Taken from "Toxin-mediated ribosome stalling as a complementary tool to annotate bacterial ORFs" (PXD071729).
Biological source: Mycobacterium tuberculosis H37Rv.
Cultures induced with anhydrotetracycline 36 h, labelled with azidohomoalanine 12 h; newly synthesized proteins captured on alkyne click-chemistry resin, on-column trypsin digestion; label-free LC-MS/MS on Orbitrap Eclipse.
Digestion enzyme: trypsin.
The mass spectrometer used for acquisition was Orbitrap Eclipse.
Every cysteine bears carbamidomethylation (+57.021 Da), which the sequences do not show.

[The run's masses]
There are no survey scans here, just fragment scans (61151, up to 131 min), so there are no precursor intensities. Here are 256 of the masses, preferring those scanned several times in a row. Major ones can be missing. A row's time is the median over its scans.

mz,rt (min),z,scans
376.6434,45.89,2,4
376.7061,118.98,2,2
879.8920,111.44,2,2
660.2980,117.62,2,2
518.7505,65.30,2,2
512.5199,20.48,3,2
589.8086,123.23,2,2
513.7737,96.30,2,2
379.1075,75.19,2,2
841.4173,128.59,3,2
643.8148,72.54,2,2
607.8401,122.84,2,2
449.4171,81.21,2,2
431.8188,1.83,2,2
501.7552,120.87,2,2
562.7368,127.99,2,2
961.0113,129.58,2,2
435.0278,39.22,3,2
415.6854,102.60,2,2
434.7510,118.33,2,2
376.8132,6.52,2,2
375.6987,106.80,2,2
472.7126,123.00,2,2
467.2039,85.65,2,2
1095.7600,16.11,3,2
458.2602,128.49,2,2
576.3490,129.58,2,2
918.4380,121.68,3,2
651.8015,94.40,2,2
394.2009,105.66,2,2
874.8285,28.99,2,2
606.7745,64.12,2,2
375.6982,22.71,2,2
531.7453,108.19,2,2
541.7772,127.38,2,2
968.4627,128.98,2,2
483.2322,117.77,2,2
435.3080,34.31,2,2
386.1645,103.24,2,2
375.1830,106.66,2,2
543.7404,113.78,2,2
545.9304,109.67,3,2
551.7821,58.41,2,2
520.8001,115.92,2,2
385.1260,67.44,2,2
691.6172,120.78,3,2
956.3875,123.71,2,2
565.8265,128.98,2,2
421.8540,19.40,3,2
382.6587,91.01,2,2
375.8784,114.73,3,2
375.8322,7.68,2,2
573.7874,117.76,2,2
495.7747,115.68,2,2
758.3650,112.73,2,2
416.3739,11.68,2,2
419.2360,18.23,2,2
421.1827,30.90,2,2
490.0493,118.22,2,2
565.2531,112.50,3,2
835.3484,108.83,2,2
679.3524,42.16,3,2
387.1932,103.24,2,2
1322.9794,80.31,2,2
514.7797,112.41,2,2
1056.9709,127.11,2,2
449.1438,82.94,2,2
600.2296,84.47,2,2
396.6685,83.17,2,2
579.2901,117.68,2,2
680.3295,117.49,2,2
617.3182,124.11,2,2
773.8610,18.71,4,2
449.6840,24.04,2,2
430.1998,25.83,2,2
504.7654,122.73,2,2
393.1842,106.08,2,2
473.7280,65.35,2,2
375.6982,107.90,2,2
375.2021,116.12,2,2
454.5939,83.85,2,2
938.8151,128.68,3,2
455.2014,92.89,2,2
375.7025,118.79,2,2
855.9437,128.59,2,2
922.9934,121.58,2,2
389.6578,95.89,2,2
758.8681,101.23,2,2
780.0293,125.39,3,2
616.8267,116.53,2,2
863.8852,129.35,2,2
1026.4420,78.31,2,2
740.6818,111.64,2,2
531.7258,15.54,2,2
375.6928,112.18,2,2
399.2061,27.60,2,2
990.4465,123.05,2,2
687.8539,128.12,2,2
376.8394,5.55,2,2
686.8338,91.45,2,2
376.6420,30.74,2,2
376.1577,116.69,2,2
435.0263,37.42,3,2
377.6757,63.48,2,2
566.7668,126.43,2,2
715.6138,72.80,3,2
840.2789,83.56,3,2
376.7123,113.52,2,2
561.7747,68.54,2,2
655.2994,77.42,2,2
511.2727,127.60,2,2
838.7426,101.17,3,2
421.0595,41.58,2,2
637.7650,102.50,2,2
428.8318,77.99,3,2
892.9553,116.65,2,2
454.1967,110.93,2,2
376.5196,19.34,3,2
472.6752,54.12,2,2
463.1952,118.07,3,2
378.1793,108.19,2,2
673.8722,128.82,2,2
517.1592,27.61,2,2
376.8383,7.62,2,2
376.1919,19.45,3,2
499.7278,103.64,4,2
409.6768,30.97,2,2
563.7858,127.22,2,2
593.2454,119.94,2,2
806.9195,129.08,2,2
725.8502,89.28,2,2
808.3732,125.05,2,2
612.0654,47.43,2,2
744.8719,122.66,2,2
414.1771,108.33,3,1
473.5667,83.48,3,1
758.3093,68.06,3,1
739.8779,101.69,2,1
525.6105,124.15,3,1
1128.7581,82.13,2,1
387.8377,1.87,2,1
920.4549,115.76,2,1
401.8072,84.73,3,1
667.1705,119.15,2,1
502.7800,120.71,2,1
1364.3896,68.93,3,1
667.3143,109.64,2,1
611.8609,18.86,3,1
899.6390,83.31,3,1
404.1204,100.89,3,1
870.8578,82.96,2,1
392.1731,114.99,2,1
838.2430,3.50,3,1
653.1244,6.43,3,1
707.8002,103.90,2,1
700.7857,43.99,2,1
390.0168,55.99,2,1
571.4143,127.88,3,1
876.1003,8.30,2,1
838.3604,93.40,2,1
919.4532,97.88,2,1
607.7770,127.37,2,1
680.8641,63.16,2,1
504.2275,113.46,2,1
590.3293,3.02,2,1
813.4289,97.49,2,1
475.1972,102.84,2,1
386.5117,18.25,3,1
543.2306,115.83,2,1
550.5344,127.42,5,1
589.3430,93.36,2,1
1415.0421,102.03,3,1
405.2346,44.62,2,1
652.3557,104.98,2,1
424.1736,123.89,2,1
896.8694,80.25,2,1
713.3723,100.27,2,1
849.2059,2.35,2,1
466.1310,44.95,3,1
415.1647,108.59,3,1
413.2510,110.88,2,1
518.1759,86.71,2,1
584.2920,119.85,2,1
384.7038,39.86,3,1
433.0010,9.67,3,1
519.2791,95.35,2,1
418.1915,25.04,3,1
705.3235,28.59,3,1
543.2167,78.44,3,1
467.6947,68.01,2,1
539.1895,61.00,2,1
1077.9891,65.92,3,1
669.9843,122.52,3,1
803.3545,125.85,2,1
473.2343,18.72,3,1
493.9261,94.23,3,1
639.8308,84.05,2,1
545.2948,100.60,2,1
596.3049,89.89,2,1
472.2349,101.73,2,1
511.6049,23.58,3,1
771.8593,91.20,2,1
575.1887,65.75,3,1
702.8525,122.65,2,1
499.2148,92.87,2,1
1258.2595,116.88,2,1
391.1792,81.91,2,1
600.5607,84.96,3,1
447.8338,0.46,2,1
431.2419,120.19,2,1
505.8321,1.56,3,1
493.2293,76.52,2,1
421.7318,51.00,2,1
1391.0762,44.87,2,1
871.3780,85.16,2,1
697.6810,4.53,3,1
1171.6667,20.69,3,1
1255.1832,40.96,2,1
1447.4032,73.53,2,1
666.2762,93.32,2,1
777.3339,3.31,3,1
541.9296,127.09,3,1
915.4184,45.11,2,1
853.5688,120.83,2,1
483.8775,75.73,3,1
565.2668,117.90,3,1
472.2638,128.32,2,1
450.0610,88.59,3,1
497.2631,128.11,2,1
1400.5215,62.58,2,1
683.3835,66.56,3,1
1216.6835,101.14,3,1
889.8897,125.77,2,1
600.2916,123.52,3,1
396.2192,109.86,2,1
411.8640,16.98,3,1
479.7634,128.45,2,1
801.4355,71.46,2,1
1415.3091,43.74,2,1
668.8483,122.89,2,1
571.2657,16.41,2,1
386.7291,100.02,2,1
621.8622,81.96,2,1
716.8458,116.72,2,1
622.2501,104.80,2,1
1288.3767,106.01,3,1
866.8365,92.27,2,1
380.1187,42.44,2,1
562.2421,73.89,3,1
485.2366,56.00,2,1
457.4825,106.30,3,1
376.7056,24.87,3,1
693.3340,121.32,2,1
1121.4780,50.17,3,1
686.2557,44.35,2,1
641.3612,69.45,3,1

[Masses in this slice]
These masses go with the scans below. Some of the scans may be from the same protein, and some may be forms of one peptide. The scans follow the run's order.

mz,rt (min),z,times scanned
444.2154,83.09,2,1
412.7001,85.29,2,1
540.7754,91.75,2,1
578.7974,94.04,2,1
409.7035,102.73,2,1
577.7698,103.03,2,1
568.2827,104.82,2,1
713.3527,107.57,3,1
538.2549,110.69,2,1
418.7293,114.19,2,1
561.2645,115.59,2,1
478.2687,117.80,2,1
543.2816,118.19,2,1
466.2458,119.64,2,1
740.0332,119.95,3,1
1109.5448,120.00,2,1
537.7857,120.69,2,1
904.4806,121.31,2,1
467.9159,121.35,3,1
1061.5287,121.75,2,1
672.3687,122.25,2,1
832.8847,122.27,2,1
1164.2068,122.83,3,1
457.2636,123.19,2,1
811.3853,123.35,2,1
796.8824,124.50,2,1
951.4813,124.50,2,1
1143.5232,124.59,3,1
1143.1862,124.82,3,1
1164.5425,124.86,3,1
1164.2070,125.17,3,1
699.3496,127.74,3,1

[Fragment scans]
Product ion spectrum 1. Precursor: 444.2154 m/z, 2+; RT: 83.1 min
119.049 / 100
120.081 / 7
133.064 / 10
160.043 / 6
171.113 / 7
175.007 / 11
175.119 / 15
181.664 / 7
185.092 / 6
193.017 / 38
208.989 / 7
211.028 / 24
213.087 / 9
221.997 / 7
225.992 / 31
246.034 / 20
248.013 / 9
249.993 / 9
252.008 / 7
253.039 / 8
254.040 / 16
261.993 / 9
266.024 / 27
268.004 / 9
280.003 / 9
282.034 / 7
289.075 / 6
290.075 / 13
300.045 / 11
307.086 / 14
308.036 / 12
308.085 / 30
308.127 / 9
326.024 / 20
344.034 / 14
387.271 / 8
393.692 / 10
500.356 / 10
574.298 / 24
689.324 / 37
Match: TPDGSAPSR
Probability: 90%
Competing matches: -
Marked peaks: 171.113 = a2 | 175.119 = y1 | 393.692 = y8(2+) | 574.298 = y6 | 689.324 = y7

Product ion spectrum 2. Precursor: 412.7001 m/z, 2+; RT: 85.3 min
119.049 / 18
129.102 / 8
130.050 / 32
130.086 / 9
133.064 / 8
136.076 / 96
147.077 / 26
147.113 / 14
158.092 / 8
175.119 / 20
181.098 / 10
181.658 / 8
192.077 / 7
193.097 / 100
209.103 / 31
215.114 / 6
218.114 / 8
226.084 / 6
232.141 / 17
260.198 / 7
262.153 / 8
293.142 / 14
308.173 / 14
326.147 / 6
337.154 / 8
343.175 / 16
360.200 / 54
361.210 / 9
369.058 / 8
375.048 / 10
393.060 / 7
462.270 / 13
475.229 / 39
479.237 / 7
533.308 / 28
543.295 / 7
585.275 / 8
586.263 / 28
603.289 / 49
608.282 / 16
Match: GSM(+15.99)ATVSR
Probability: 90%
Competing matches: -
Marked peaks: 158.092 = y1-17 | 175.119 = y1 | 262.153 = y2 | 462.270 = y4 | 533.308 = y5

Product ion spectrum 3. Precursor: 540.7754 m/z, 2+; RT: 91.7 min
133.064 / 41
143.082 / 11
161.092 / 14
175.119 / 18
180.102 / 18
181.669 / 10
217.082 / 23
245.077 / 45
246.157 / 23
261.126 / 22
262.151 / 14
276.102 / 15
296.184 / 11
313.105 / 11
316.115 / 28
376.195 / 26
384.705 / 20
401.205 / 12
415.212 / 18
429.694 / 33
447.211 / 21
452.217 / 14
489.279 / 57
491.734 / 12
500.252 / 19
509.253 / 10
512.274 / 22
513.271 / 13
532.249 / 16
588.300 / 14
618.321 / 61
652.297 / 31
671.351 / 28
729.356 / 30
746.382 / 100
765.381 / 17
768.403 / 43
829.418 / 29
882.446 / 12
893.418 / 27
Match: PTNPPAAADAR
Probability: 99%
Competing matches: -
Marked peaks: 175.119 = y1 | 246.157 = y2 | 376.195 = y8-17(2+) | 384.705 = y8(2+) | 671.351 = y7 | 768.403 = y8 | 882.446 = y9

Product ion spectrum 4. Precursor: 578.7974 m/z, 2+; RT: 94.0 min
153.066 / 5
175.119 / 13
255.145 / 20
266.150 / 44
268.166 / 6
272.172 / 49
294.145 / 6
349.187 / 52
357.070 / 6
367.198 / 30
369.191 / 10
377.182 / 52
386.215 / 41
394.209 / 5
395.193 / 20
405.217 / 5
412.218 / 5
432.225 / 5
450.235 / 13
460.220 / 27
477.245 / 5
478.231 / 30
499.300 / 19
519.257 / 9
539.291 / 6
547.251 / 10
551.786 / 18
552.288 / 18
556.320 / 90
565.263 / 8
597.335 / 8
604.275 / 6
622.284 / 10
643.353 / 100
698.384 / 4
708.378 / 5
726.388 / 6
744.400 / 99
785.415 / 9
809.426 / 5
Match: (+42.01)-TDLSTPDLPR
Probability: 90%
Competing matches: -
Marked peaks: 175.119 = y1 | 255.145 = y2-17 | 272.172 = y2 | 597.335 = y5 | 698.384 = y6 | 785.415 = y7

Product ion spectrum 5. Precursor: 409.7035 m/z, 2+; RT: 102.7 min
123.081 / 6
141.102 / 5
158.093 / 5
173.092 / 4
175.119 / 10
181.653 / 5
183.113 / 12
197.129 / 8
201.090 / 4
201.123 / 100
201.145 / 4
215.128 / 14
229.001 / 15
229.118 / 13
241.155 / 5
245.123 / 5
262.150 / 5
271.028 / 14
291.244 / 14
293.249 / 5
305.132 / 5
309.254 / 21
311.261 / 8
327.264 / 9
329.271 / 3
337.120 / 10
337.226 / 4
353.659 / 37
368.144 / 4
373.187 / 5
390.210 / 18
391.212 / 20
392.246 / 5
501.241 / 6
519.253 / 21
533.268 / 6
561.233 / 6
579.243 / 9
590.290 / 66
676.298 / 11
Match: DLAEQSR
Probability: 99%
Competing matches: -
Marked peaks: 158.093 = y1-17 | 175.119 = y1 | 201.123 = a2 | 229.118 = b2 | 245.123 = y2-17 | 262.150 = y2 | 373.187 = y3-17 | 390.210 = y3 | 501.241 = y4-18 | 519.253 = y4 | 590.290 = y5

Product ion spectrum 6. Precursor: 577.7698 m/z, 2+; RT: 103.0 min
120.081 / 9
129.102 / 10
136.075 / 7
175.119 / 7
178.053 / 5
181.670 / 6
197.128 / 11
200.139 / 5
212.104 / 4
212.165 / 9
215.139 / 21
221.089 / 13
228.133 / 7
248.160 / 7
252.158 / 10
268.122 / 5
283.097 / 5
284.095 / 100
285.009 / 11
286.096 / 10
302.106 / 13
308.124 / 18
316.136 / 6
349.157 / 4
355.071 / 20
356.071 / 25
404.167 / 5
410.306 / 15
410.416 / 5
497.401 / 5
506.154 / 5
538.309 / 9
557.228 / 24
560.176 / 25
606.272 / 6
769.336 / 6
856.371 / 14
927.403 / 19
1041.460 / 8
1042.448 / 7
Match: INASYNEDTK
Probability: 98%
Competing matches: -
Marked peaks: 129.102 = y1-18 | 136.075 = Imm-Y | 200.139 = a2 | 228.133 = b2 | 248.160 = y2 | 606.272 = y5 | 769.336 = y6 | 856.371 = y7 | 927.403 = y8

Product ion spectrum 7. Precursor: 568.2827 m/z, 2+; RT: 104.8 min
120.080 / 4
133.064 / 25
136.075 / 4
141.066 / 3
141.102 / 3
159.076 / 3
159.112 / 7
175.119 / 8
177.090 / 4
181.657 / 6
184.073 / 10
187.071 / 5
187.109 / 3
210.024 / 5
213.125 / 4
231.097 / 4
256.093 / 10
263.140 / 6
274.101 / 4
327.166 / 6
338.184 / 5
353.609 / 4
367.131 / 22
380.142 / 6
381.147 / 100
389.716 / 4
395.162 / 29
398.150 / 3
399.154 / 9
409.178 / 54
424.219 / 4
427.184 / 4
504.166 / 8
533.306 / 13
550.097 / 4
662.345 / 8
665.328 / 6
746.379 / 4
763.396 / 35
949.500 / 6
Match: GESVTEGTVTR
Probability: 99%
Competing matches: -
Marked peaks: 159.076 = a2 | 175.119 = y1 | 187.071 = b2 | 256.093 = b3-18 | 274.101 = b3 | 533.306 = y5 | 662.345 = y6 | 746.379 = y7-17 | 763.396 = y7 | 949.500 = y9

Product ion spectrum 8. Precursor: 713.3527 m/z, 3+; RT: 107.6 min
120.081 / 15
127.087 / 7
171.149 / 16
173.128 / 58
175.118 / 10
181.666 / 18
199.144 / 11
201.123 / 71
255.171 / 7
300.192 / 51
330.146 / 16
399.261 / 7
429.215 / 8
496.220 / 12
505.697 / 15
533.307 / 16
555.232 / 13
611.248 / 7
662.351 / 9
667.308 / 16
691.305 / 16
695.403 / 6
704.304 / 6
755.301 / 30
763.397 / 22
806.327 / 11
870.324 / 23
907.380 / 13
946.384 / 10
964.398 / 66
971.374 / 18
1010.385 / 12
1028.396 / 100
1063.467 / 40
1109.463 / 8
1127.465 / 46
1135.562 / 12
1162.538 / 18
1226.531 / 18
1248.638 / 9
Relative to scan 7, this peptide measures about 1002.49 Da heavier. Shared peaks include that scan's y1, y5, y6 and y7.
Match: (+42.01)-AFSVQM(+15.99)PALGESVTEGTVTR
Probability: 90%
Competing matches: -
Marked peaks: 120.081 = Imm-F | 175.118 = y1 | 330.146 = b3-18 | 429.215 = b4-18 | 533.307 = y5 | 662.351 = y6 | 704.304 = b6-18 | 763.397 = y7 | 1135.562 = y11 | 1248.638 = y12
Likely also present: TVVVGTDGSDSSM(+15.99)R/2 at m/z 713.83, with 201.123 = b2 | 300.192 = b3 | 399.261 = b4 | 496.220 = y4 | 611.248 = y5 | 755.301 = y7 | 870.324 = y8 | 971.374 = y9 | 1028.396 = y10 | 1127.465 = y11 | 1226.531 = y12

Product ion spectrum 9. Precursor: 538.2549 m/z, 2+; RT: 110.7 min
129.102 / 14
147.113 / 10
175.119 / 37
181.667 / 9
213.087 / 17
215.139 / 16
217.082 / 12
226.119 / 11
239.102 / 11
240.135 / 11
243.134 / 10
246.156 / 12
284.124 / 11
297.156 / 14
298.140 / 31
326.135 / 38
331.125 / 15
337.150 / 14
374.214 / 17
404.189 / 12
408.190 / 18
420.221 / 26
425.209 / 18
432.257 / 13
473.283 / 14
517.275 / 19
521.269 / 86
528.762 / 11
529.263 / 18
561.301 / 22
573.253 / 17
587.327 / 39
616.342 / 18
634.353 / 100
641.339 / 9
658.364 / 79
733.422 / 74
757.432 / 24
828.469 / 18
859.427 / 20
Match: TDGGEVIGGDR
Probability: 90%
Competing matches: -
Marked peaks: 175.119 = y1 | 217.082 = b2 | 331.125 = b4 | 404.189 = y4 | 517.275 = y5 | 616.342 = y6 | 859.427 = y9
Likely also present: IESENPDAVANVQAR/3 at m/z 538.27, with 243.134 = b2 | 246.156 = y2 | 374.214 = y3 | 473.283 = y4 | 573.253 = b5 | 587.327 = y5 | 658.364 = y6 | 757.432 = y7 | 828.469 = y8

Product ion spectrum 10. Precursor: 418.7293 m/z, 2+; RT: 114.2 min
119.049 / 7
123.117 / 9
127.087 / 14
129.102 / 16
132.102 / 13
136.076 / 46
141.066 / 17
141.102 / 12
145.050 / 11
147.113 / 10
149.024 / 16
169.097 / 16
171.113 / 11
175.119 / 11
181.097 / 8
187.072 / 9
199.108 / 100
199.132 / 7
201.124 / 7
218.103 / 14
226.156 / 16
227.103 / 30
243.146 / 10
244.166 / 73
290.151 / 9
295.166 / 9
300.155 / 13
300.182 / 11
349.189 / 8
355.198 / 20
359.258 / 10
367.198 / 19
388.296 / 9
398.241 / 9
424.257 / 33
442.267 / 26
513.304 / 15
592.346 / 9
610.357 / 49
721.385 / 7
Match: PEPAPTPK
Probability: 99%
Competing matches: -
Marked peaks: 129.102 = y1-18 | 141.102 = internal PA-28 | 147.113 = y1 | 169.097 = internal PA | 199.108 = a2 | 226.156 = y2-18 | 227.103 = b2 | 244.166 = y2 | 367.198 = internal PAPT | 424.257 = y4-18 | 442.267 = y4 | 513.304 = y5 | 592.346 = y6-18 | 610.357 = y6 | 721.385 = y7-18

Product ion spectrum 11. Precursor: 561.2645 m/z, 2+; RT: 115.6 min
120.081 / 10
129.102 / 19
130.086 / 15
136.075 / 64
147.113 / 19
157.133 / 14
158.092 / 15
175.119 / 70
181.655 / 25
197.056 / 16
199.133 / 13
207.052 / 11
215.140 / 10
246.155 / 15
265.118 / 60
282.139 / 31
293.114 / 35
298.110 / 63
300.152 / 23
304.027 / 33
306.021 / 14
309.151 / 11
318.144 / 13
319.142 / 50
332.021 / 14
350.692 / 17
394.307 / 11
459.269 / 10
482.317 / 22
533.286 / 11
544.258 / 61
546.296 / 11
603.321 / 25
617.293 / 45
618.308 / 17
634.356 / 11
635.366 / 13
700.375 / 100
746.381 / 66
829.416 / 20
Match: YEEPGSGLNR
Probability: 99%
Competing matches: -
Marked peaks: 136.075 = Imm-Y | 158.092 = y1-17 | 175.119 = y1 | 265.118 = a2 | 293.114 = b2 | 350.692 = y7(2+) | 459.269 = y4 | 546.296 = y5 | 603.321 = y6 | 700.375 = y7 | 829.416 = y8

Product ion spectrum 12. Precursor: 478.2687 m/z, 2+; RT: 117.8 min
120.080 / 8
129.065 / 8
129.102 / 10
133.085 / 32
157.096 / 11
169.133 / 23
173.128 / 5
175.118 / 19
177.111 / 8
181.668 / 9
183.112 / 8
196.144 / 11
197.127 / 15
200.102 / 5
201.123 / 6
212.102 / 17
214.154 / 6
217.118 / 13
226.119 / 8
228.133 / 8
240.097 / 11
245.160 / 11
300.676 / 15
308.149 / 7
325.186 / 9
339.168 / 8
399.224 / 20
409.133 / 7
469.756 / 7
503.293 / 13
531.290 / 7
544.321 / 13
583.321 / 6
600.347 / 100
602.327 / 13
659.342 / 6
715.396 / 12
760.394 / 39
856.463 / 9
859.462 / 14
Match: VGAQPGLSAR
Probability: 99%
Competing matches: -
Marked peaks: 129.102 = a2 | 157.096 = b2 | 175.118 = y1 | 228.133 = b3 | 300.676 = y6(2+) | 339.168 = b4-17 | 469.756 = precursor-17(2+) | 503.293 = y5 | 583.321 = y6-17 | 600.347 = y6 | 856.463 = y9

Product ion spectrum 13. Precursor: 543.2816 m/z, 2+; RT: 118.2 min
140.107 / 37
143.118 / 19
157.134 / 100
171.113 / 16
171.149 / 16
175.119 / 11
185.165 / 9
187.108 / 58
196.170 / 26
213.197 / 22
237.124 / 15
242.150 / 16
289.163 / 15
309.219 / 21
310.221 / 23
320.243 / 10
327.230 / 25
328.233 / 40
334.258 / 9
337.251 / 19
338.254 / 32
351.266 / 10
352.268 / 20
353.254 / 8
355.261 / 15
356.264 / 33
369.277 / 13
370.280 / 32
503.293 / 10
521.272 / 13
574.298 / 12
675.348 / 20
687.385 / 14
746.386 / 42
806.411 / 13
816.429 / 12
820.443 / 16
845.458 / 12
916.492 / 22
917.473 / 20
Match: APTELAVDNR
Probability: 90%
Competing matches: -
Marked peaks: 175.119 = y1 | 242.150 = a3 | 289.163 = y2 | 574.298 = y5 | 687.385 = y6 | 816.429 = y7 | 917.473 = y8
Likely also present: AVAVAGDISQR/2 at m/z 543.80, with 171.113 = b2 | 503.293 = y4 | 675.348 = y6 | 746.386 = y7 | 845.458 = y8 | 916.492 = y9

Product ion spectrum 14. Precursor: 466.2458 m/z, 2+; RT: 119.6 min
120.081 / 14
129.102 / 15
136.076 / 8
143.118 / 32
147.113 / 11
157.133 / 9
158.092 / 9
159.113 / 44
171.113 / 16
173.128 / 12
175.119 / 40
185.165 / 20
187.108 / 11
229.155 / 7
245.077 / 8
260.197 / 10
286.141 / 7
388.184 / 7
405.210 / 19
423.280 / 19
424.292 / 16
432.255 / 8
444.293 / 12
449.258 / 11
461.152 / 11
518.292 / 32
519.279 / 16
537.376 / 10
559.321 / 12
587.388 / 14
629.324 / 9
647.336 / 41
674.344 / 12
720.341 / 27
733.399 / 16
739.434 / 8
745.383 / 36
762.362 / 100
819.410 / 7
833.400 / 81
Match: SVADDVVAR
Probability: 99%
Competing matches: -
Marked peaks: 158.092 = y1-17 | 159.113 = a2 | 175.119 = y1 | 187.108 = b2 | 444.293 = y4 | 559.321 = y5 | 674.344 = y6 | 745.383 = y7
Likely also present: VADELTER/2 at m/z 466.74, with 171.113 = b2 | 286.141 = b3 | 405.210 = y3 | 518.292 = y4 | 647.336 = y5 | 762.362 = y6 | 833.400 = y7

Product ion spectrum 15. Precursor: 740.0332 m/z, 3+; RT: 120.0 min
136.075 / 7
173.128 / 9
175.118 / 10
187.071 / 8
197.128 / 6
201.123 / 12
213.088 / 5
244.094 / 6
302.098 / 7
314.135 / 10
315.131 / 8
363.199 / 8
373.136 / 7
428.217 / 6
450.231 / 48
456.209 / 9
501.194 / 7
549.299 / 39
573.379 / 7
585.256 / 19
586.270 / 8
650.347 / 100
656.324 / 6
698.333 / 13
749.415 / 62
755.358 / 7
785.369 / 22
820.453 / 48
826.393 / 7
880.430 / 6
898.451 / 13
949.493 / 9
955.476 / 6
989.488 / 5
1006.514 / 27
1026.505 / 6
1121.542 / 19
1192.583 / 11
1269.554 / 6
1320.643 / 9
Match: LSPDTAAEIGAADGEAVTVSTSR
Probability: 99%
Competing matches: -
Marked peaks: 173.128 = a2 | 175.118 = y1 | 187.071 = internal AD | 201.123 = b2 | 213.088 = internal PD | 244.094 = internal ADG | 302.098 = internal DGE | 314.135 = internal PDT | 315.131 = internal GAAD | 363.199 = y3 | 373.136 = internal ADGE | 450.231 = y4 | 456.209 = internal PDTAA | 549.299 = y5 | 650.347 = y6 | 656.324 = b7 | 749.415 = y7 | 785.369 = b8 | 820.453 = y8 | 898.451 = b9 | 949.493 = y9 | 955.476 = b10 | 989.488 = y10-17 | 1006.514 = y10 | 1026.505 = b11 | 1121.542 = y11 | 1192.583 = y12 | 1320.643 = y14

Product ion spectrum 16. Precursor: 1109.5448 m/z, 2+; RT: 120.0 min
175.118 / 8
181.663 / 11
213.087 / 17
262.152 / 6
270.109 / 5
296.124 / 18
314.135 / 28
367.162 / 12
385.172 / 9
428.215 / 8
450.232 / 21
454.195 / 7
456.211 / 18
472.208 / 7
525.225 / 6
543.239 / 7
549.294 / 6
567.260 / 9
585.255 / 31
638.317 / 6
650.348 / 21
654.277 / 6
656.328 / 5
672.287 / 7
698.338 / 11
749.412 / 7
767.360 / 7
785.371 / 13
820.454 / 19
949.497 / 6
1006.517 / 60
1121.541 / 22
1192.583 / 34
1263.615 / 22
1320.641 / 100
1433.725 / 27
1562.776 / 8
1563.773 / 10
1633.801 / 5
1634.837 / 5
The same neutral mass as scan 15, in a different charge state and at about the same time. Recurring here: scan 15's y6, y7, y8, y9, y10, y11, y12 and y14.
Match: LSPDTAAEIGAADGEAVTVSTSR
Probability: 99%
Competing matches: -
Marked peaks: 175.118 = y1 | 213.087 = internal PD | 262.152 = y2 | 296.124 = internal PDT-18 | 314.135 = internal PDT | 385.172 = internal PDTA | 450.232 = y4 | 456.211 = internal PDTAA | 549.294 = y5 | 585.255 = internal PDTAAE | 638.317 = b7-18 | 650.348 = y6 | 656.328 = b7 | 749.412 = y7 | 767.360 = b8-18 | 785.371 = b8 | 820.454 = y8 | 949.497 = y9 | 1006.517 = y10 | 1121.541 = y11 | 1192.583 = y12 | 1263.615 = y13 | 1320.641 = y14 | 1433.725 = y15 | 1562.776 = y16 | 1563.773 = y16 isotope | 1633.801 = y17

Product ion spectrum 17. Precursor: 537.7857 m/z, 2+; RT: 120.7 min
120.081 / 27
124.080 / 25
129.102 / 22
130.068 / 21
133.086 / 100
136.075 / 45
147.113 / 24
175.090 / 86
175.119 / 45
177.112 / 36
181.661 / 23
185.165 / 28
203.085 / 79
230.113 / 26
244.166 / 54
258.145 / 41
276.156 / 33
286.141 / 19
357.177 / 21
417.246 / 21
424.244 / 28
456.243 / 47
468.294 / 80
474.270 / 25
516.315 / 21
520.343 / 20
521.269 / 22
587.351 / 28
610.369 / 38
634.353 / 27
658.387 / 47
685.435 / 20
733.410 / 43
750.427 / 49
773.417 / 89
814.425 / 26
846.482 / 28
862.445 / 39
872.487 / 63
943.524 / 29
Match: MAVDAAVQAAK
Probability: 99%
Competing matches: -
Marked peaks: 129.102 = y1-18 | 147.113 = y1 | 175.090 = a2 | 203.085 = b2 | 286.141 = internal AVD | 357.177 = internal AVDA | 417.246 = y4 | 516.315 = y5 | 587.351 = y6 | 658.387 = y7 | 773.417 = y8 | 872.487 = y9 | 943.524 = y10

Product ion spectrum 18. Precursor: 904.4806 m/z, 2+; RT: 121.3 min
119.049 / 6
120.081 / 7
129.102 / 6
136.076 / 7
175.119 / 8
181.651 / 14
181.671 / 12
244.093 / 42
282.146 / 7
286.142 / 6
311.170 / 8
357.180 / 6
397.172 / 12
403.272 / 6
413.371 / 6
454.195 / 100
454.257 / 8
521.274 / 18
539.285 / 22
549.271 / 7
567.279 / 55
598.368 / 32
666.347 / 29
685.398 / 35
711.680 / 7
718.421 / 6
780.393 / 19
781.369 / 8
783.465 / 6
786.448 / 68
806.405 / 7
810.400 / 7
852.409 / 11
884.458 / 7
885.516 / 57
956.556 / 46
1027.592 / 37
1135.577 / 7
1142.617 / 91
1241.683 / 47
Match: (-17.03)-QVADGLVDAAVTSPLAAAR
Probability: 99%
Competing matches: -
Marked peaks: 175.119 = y1 | 244.093 = internal ADG | 282.146 = b3 | 286.142 = internal VAD | 357.180 = internal ADGL | 397.172 = b4 | 454.195 = b5 | 539.285 = a6 | 549.271 = b6-18 | 567.279 = b6 | 598.368 = y6 | 666.347 = b7 | 685.398 = y7 | 781.369 = b8 | 786.448 = y8 | 852.409 = b9 | 885.516 = y9 | 956.556 = y10 | 1027.592 = y11 | 1142.617 = y12 | 1241.683 = y13

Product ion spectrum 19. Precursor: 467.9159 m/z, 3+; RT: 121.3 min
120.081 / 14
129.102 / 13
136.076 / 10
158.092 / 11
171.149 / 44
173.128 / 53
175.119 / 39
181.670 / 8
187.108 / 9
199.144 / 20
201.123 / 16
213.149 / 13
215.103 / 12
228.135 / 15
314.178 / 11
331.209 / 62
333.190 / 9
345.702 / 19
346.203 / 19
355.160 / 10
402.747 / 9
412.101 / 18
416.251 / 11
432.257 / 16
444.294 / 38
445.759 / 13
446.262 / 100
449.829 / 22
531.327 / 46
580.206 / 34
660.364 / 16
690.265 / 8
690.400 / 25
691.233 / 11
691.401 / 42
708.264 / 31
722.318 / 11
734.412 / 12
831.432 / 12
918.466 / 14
Match: VVVDASGNESIGVR
Probability: 99%
Competing matches: -
Marked peaks: 158.092 = y1-17 | 171.149 = a2 | 175.119 = y1 | 199.144 = b2 | 314.178 = y3-17 | 331.209 = y3 | 444.294 = y4 | 531.327 = y5 | 660.364 = y6 | 831.432 = y8 | 918.466 = y9

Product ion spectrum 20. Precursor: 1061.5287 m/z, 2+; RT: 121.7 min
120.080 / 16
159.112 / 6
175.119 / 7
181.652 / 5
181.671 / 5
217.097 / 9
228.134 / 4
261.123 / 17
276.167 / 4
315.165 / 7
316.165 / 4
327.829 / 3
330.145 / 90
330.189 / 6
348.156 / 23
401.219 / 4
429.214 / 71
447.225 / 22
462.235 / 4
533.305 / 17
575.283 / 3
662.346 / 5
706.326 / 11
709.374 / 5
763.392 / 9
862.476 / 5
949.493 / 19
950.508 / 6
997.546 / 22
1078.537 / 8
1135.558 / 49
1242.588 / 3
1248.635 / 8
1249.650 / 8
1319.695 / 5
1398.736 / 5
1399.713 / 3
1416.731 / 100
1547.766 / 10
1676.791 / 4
Relative to scan 8, this peptide measures about 15.99 Da lighter. Shared peaks include that scan's y1, y5, y6, y7, y11 and y12.
Match: (+42.01)-AFSVQMPALGESVTEGTVTR
Probability: 99%
Competing matches: -
Marked peaks: 120.080 = Imm-F | 175.119 = y1 | 228.134 = internal VQ | 261.123 = b2 | 276.167 = y2 | 315.165 = internal SVQ | 330.145 = b3-18 | 348.156 = b3 | 429.214 = b4-18 | 447.225 = b4 | 462.235 = internal FSVQ | 533.305 = y5 | 575.283 = b5 | 662.346 = y6 | 706.326 = b6 | 763.392 = y7 | 949.493 = y9 | 1078.537 = y10 | 1135.558 = y11 | 1242.588 = b12-18 | 1248.635 = y12 | 1399.713 = y14-17 | 1416.731 = y14 | 1547.766 = y15

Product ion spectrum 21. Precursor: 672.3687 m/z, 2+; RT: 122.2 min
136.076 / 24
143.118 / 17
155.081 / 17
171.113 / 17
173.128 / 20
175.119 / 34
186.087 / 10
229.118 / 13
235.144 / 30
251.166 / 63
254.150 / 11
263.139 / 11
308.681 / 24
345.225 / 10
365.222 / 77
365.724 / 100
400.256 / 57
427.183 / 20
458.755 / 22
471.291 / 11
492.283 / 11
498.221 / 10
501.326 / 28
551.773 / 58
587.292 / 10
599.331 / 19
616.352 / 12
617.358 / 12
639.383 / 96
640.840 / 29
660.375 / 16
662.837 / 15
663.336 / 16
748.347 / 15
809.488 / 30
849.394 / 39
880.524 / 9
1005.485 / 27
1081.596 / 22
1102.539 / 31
Match: VYSNAGIPAAPGVK
Probability: 90%
Competing matches: -
Marked peaks: 136.076 = Imm-Y | 235.144 = a2 | 254.150 = internal PGV | 263.139 = b2 | 400.256 = y4 | 471.291 = y5 | 639.383 = y7 | 809.488 = y9 | 880.524 = y10 | 1081.596 = y12

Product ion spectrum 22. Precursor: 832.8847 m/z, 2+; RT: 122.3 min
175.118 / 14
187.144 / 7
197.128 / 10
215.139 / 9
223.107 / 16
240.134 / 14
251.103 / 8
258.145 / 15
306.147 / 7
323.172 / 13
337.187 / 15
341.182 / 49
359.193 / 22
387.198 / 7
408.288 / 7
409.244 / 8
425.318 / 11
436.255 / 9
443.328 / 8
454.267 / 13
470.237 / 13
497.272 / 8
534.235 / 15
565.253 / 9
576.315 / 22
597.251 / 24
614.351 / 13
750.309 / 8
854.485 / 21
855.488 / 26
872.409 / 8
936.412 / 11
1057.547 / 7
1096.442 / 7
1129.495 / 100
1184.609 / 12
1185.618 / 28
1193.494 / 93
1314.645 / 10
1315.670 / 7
Match: GSITLPCSVTDM(+15.99)PDR
Probability: 99%
Competing matches: -
Marked peaks: 175.118 = y1 | 187.144 = internal IT-28 | 197.128 = internal IT-18 | 215.139 = internal IT | 240.134 = b3-18 | 258.145 = b3 | 341.182 = b4-18 | 359.193 = b4 | 387.198 = y3 | 454.267 = b5-18 | 470.237 = y4-64 | 534.235 = y4 | 565.253 = y10-64(2+) | 597.251 = y10(2+) | 750.309 = y6 | 872.409 = y8-64 | 936.412 = y8 | 1096.442 = y9 | 1129.495 = y10-64 | 1193.494 = y10

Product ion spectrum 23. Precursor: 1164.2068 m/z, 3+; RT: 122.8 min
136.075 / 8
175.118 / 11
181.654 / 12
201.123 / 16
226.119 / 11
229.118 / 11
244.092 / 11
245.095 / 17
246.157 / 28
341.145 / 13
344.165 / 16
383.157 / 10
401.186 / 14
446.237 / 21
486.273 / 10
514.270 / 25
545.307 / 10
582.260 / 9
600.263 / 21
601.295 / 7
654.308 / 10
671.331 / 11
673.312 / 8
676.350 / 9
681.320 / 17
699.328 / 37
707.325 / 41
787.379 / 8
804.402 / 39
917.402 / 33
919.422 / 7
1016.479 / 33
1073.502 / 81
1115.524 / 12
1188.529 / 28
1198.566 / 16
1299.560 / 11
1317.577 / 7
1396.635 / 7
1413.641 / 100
Match: DLADQGVPM(+15.99)VGISSNDVVTYPQDGPDQMVAEAR
Probability: 90%
Competing matches: -
Marked peaks: 136.075 = Imm-Y | 175.118 = y1 | 201.123 = a2 | 226.119 = internal PQ | 229.118 = b2 | 244.092 = internal DQ | 245.095 = internal PM(+15.99) | 246.157 = y2 | 341.145 = internal PQD | 344.165 = internal VPM(+15.99) | 401.186 = internal GVPM(+15.99) | 446.237 = y4 | 514.270 = internal PM(+15.99)VGI | 545.307 = y5 | 600.263 = b6 | 671.331 = a7 | 676.350 = y6 | 681.320 = b7-18 | 699.328 = b7 | 707.325 = y13(2+) | 787.379 = y7-17 | 804.402 = y7 | 919.422 = y8 | 1016.479 = y9 | 1073.502 = y10 | 1188.529 = y11 | 1299.560 = y12-17 | 1396.635 = y26(2+) | 1413.641 = y13

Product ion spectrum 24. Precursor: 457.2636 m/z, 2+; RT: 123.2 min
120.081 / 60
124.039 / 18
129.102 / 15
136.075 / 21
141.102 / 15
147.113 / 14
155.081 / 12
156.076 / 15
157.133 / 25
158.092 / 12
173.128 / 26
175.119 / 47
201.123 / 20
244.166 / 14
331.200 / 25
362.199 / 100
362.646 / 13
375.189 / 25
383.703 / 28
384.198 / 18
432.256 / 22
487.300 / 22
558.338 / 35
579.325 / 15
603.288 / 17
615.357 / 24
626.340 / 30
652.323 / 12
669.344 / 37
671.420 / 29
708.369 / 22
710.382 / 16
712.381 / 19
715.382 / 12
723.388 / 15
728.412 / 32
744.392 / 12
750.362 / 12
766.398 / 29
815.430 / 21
Match: NQIAALQR
Probability: 99%
Competing matches: -
Marked peaks: 158.092 = y1-17 | 175.119 = y1 | 487.300 = y4 | 558.338 = y5 | 671.420 = y6

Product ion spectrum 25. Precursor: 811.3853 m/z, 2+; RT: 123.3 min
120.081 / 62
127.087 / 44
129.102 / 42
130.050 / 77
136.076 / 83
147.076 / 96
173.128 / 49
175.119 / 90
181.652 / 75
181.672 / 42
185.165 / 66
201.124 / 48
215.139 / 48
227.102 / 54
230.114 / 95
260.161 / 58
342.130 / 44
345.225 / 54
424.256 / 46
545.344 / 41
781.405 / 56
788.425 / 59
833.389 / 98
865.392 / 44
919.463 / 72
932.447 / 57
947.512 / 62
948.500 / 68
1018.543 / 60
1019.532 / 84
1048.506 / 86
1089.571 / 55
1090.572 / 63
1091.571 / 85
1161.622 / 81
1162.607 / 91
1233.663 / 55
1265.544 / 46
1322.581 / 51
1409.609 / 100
Match: IVSGGCEMDQSIVAR
Probability: 99%
Competing matches: -
Marked peaks: 175.119 = y1 | 185.165 = a2 | 345.225 = y3 | 545.344 = y5 | 788.425 = y7 | 919.463 = y8 | 1048.506 = y9 | 1322.581 = y12 | 1409.609 = y13

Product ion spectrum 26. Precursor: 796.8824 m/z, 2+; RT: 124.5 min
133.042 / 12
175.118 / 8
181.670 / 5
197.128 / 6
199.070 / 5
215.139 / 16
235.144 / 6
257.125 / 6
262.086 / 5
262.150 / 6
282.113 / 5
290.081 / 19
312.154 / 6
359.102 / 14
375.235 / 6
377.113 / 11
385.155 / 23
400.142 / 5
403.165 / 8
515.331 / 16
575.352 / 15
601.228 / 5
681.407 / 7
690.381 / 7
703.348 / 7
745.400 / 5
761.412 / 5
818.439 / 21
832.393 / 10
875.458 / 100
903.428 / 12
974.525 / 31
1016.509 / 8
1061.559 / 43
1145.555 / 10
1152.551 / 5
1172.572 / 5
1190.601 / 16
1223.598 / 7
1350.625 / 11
Match: EICESVGGADTVLSR
Probability: 99%
Competing matches: -
Marked peaks: 133.042 = Imm-C(cam) | 175.118 = y1 | 215.139 = a2 | 262.086 = internal CE-28 | 262.150 = y2 | 290.081 = internal CE | 359.102 = internal CES-18 | 375.235 = y3 | 377.113 = internal CES | 385.155 = b3-18 | 403.165 = b3 | 575.352 = y5 | 601.228 = b5-18 | 690.381 = y6 | 761.412 = y7 | 818.439 = y8 | 875.458 = y9 | 974.525 = y10 | 1061.559 = y11 | 1190.601 = y12 | 1350.625 = y13
Likely also present: VYSVELAEANASNAR/2 at m/z 797.40, with 703.348 = y7 | 832.393 = y8 | 903.428 = y9 | 1016.509 = y10 | 1145.555 = y11

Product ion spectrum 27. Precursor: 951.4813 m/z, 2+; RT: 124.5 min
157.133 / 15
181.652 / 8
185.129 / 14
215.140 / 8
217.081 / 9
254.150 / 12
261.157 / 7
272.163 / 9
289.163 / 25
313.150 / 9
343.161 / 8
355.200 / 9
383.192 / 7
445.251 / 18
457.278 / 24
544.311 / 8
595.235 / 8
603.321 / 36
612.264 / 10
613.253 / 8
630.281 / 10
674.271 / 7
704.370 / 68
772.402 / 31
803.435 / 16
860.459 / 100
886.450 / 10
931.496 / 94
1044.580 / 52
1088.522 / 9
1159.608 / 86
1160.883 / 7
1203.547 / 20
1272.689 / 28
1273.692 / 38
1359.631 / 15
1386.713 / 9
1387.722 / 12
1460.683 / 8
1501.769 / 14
Match: LASENN(+0.98)IDLAGVTGTGVGGR
Probability: 90%
Competing matches: LASEN(+0.98)NIDLAGVTGTGVGGR, probability 5%
Positional isomers that this scan does not fully resolve.
Marked peaks, assuming the first: 157.133 = a2 | 185.129 = b2 | 217.081 = internal SE | 254.150 = b3-18 | 272.163 = b3 | 289.163 = y3 | 343.161 = internal NN(+0.98)I | 383.192 = b4-18 | 445.251 = y5 | 603.321 = y7 | 612.264 = b6-18 | 613.253 = b6-17 | 630.281 = b6 | 704.370 = y8 | 803.435 = y9 | 860.459 = y10 | 931.496 = y11 | 1044.580 = y12 | 1159.608 = y13 | 1272.689 = y14 | 1273.692 = y14 isotope | 1387.722 = y15 | 1501.769 = y16

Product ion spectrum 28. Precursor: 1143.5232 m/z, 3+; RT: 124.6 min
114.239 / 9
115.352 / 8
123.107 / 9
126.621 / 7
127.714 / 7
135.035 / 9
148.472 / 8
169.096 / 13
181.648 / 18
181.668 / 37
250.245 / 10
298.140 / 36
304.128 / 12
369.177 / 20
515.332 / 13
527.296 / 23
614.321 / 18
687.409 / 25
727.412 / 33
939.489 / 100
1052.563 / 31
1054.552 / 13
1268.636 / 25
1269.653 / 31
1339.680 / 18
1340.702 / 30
Match: TPQPDPDASLGCGDGSPAEAYASELPDLSGPTPR with an M+3 precursor
Probability: 60%
Competing matches: -
Marked peaks: 169.096 = internal PA | 298.140 = internal PAE | 369.177 = internal PAEA | 527.296 = y5 | 614.321 = y6 | 727.412 = y7 | 939.489 = y9 | 1052.563 = y10 | 1268.636 = y12 | 1339.680 = y13

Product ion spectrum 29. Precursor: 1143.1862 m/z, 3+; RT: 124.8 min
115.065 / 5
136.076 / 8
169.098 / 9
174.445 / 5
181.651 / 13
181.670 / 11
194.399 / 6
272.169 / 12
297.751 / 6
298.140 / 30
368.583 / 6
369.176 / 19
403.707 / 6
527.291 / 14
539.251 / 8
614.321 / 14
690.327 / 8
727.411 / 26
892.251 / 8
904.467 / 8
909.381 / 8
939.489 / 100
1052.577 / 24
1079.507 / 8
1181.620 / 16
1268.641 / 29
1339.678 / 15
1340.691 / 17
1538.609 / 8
Match: TPQPDPDASLGCGDGSPAEAYASELPDLSGPTPR with an M+2 precursor
Probability: 90%
Competing matches: -
Marked peaks: 136.076 = Imm-Y | 169.098 = internal PA | 272.169 = y2 | 298.140 = internal PAE | 369.176 = internal PAEA | 527.291 = y5 | 539.251 = b5 | 614.321 = y6 | 727.411 = y7 | 909.381 = b9 | 939.489 = y9 | 1052.577 = y10 | 1079.507 = b11 | 1181.620 = y11 | 1268.641 = y12 | 1339.678 = y13 | 1340.691 = y13 isotope | 1538.609 = b16-17

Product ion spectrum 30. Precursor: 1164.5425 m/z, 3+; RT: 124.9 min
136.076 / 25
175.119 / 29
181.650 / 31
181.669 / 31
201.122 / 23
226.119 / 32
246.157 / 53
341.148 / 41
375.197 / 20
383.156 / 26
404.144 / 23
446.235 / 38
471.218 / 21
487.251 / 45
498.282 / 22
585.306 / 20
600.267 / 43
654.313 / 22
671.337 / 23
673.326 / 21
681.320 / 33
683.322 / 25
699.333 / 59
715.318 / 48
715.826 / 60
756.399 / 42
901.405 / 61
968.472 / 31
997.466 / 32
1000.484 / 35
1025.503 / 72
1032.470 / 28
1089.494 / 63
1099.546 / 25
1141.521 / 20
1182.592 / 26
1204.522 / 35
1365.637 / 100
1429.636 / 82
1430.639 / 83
Match: DLADQGVPMVGISSNDVVTYPQDGPDQM(+15.99)VAEAR with an M+1 precursor
Probability: 90%
Competing matches: -
Marked peaks: 136.076 = Imm-Y | 175.119 = y1 | 201.122 = a2 | 246.157 = y2 | 341.148 = internal PQD | 375.197 = y3 | 404.144 = internal SSND | 446.235 = y4 | 585.306 = internal PMVGIS | 600.267 = b6 | 671.337 = a7 | 681.320 = b7-18 | 683.322 = y13-64(2+) | 699.333 = b7 | 715.318 = y13(2+) | 715.826 = y13(2+) isotope | 756.399 = y7-64 | 968.472 = y9-64 | 1025.503 = y10-64 | 1032.470 = y9 | 1089.494 = y10 | 1204.522 = y11 | 1365.637 = y13-64 | 1429.636 = y13 | 1430.639 = y13 isotope

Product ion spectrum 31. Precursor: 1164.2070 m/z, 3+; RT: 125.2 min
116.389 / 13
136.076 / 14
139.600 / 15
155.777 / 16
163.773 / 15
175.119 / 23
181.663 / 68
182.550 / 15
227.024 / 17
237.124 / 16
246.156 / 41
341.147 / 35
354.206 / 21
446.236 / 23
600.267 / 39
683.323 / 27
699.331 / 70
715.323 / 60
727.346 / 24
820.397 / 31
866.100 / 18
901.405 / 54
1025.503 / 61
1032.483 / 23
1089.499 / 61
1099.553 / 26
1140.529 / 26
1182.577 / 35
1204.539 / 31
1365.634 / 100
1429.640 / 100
Same precursor as scan 23, but 2 min later. A modification may sit on another residue here, which would move the fragments between the two sites. Shared peaks include scan 23's b6, b7, y1, y2 and y4.
Match: DLADQGVPMVGISSNDVVTYPQDGPDQM(+15.99)VAEAR
Probability: 90%
Competing matches: -
Marked peaks: 136.076 = Imm-Y | 175.119 = y1 | 246.156 = y2 | 341.147 = internal PQD | 446.236 = y4 | 600.267 = b6 | 683.323 = y13-64(2+) | 699.331 = b7 | 715.323 = y13(2+) | 820.397 = y7 | 1025.503 = y10-64 | 1032.483 = y9 | 1089.499 = y10 | 1140.529 = y11-64 | 1204.539 = y11 | 1365.634 = y13-64 | 1429.640 = y13

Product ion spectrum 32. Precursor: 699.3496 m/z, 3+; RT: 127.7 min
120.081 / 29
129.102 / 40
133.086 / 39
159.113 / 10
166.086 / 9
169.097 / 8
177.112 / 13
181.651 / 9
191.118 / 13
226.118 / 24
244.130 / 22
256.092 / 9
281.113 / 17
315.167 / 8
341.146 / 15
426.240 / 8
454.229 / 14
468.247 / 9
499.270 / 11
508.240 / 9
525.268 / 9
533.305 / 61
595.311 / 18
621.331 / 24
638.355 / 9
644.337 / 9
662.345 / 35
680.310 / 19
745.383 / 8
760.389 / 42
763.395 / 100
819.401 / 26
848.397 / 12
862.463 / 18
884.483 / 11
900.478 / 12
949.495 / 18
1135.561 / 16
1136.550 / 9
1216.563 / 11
Against scan 8, the neutral mass is about 42.01 Da lighter. The peaks in common include that scan's y5, y6, y7 and y11.
Match: AFSVQM(+15.99)PALGESVTEGTVTR
Probability: 90%
Competing matches: -
Marked peaks: 120.081 = Imm-F | 169.097 = internal PA | 191.118 = a2 | 315.167 = internal SVQ | 468.247 = internal PALGE | 533.305 = y5 | 644.337 = y6-18 | 662.345 = y6 | 680.310 = b6 | 745.383 = y7-18 | 763.395 = y7 | 848.397 = b8 | 862.463 = y8 | 949.495 = y9 | 1135.561 = y11 | 1216.563 = b12-18

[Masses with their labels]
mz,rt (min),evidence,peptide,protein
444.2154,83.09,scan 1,TPDGSAPSR,secD
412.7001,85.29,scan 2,GSM(+15.99)ATVSR,ndh
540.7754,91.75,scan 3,PTNPPAAADAR,Rv0007
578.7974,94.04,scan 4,(+42.01)-TDLSTPDLPR,trpB
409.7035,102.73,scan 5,DLAEQSR,ndh
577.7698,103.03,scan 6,INASYNEDTK,dlaT
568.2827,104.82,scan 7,GESVTEGTVTR,dlaT
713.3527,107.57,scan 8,(+42.01)-AFSVQM(+15.99)PALGESVTEGTVTR,dlaT
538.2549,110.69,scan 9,TDGGEVIGGDR,pcd
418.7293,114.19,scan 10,PEPAPTPK,dlaT
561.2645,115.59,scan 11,YEEPGSGLNR,Rv2368c
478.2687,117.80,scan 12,VGAQPGLSAR,embA
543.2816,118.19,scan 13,APTELAVDNR,thiO
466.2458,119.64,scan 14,SVADDVVAR,pcd
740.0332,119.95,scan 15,LSPDTAAEIGAADGEAVTVSTSR,nuoG
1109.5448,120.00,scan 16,LSPDTAAEIGAADGEAVTVSTSR,nuoG
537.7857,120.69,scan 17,MAVDAAVQAAK,proC
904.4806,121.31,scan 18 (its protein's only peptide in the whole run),(-17.03)-QVADGLVDAAVTSPLAAAR,pheA (rests on one peptide)
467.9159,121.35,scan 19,VVVDASGNESIGVR,dlaT
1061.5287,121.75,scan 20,(+42.01)-AFSVQMPALGESVTEGTVTR,dlaT
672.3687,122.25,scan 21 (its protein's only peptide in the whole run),VYSNAGIPAAPGVK,Possible secreted protease (P71969) (rests on one peptide)
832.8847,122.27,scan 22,GSITLPCSVTDM(+15.99)PDR,nuoG
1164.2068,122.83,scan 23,DLADQGVPM(+15.99)VGISSNDVVTYPQDGPDQMVAEAR,Conserved protein (P71990)
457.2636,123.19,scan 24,NQIAALQR,Trehalose import ATP-binding protein SugC (O53482)
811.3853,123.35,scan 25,IVSGGCEMDQSIVAR,Trehalose import ATP-binding protein SugC (O53482)
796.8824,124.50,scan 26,EICESVGGADTVLSR,Possible secreted protein (P95202)
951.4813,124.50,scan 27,LASENN(+0.98)IDLAGVTGTGVGGR (site uncertain),dlaT
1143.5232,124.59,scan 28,TPQPDPDASLGCGDGSPAEAYASELPDLSGPTPR with an M+3 precursor (uncertain),"Rv0007, if the peptide is right"
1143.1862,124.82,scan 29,TPQPDPDASLGCGDGSPAEAYASELPDLSGPTPR with an M+2 precursor,Rv0007
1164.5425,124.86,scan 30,DLADQGVPMVGISSNDVVTYPQDGPDQM(+15.99)VAEAR with an M+1 precursor,Conserved protein (P71990)
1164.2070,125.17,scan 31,DLADQGVPMVGISSNDVVTYPQDGPDQM(+15.99)VAEAR,Conserved protein (P71990)
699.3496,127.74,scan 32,AFSVQM(+15.99)PALGESVTEGTVTR,dlaT

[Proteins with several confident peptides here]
- Scans 2 and 5: 2 peptides of Type II NADH:quinone oxidoreductase Ndh (ndh, P95160). These scans cover residues 288-294 and 368-375 of its 463 residues.
- Scans 3 and 29: 2 peptides of Uncharacterized protein Rv0007 (Rv0007, P9WMA7). These scans cover residues 71-81 and 102-135 of its 304 residues. Scan 28 may belong here too.
- Scans 6, 7, 8, 10, 19, 20, 27 and 32: 6 peptides of Dihydrolipoyllysine-residue acetyltransferase component of pyruvate dehydrogenase complex (dlaT, P9WIS7). These scans cover residues 2-21, 215-222, 251-270, 392-401 and 499-512 of its 553 residues.
- Scans 9 and 14: 2 peptides of aldehyde dehydrogenase (NAD(+)) (pcd, L7N650). These scans cover residues 297-305 and 346-356 of its 494 residues.
- Scans 15, 16 and 22: 2 peptides of NADH-quinone oxidoreductase subunit G (nuoG, P9WIV9). These scans cover residues 738-775 of its 806 residues.
- Scans 24 and 25: 2 peptides of Trehalose import ATP-binding protein SugC (Rv2038c, O53482). These scans cover residues 176-183 and 309-323 of its 357 residues.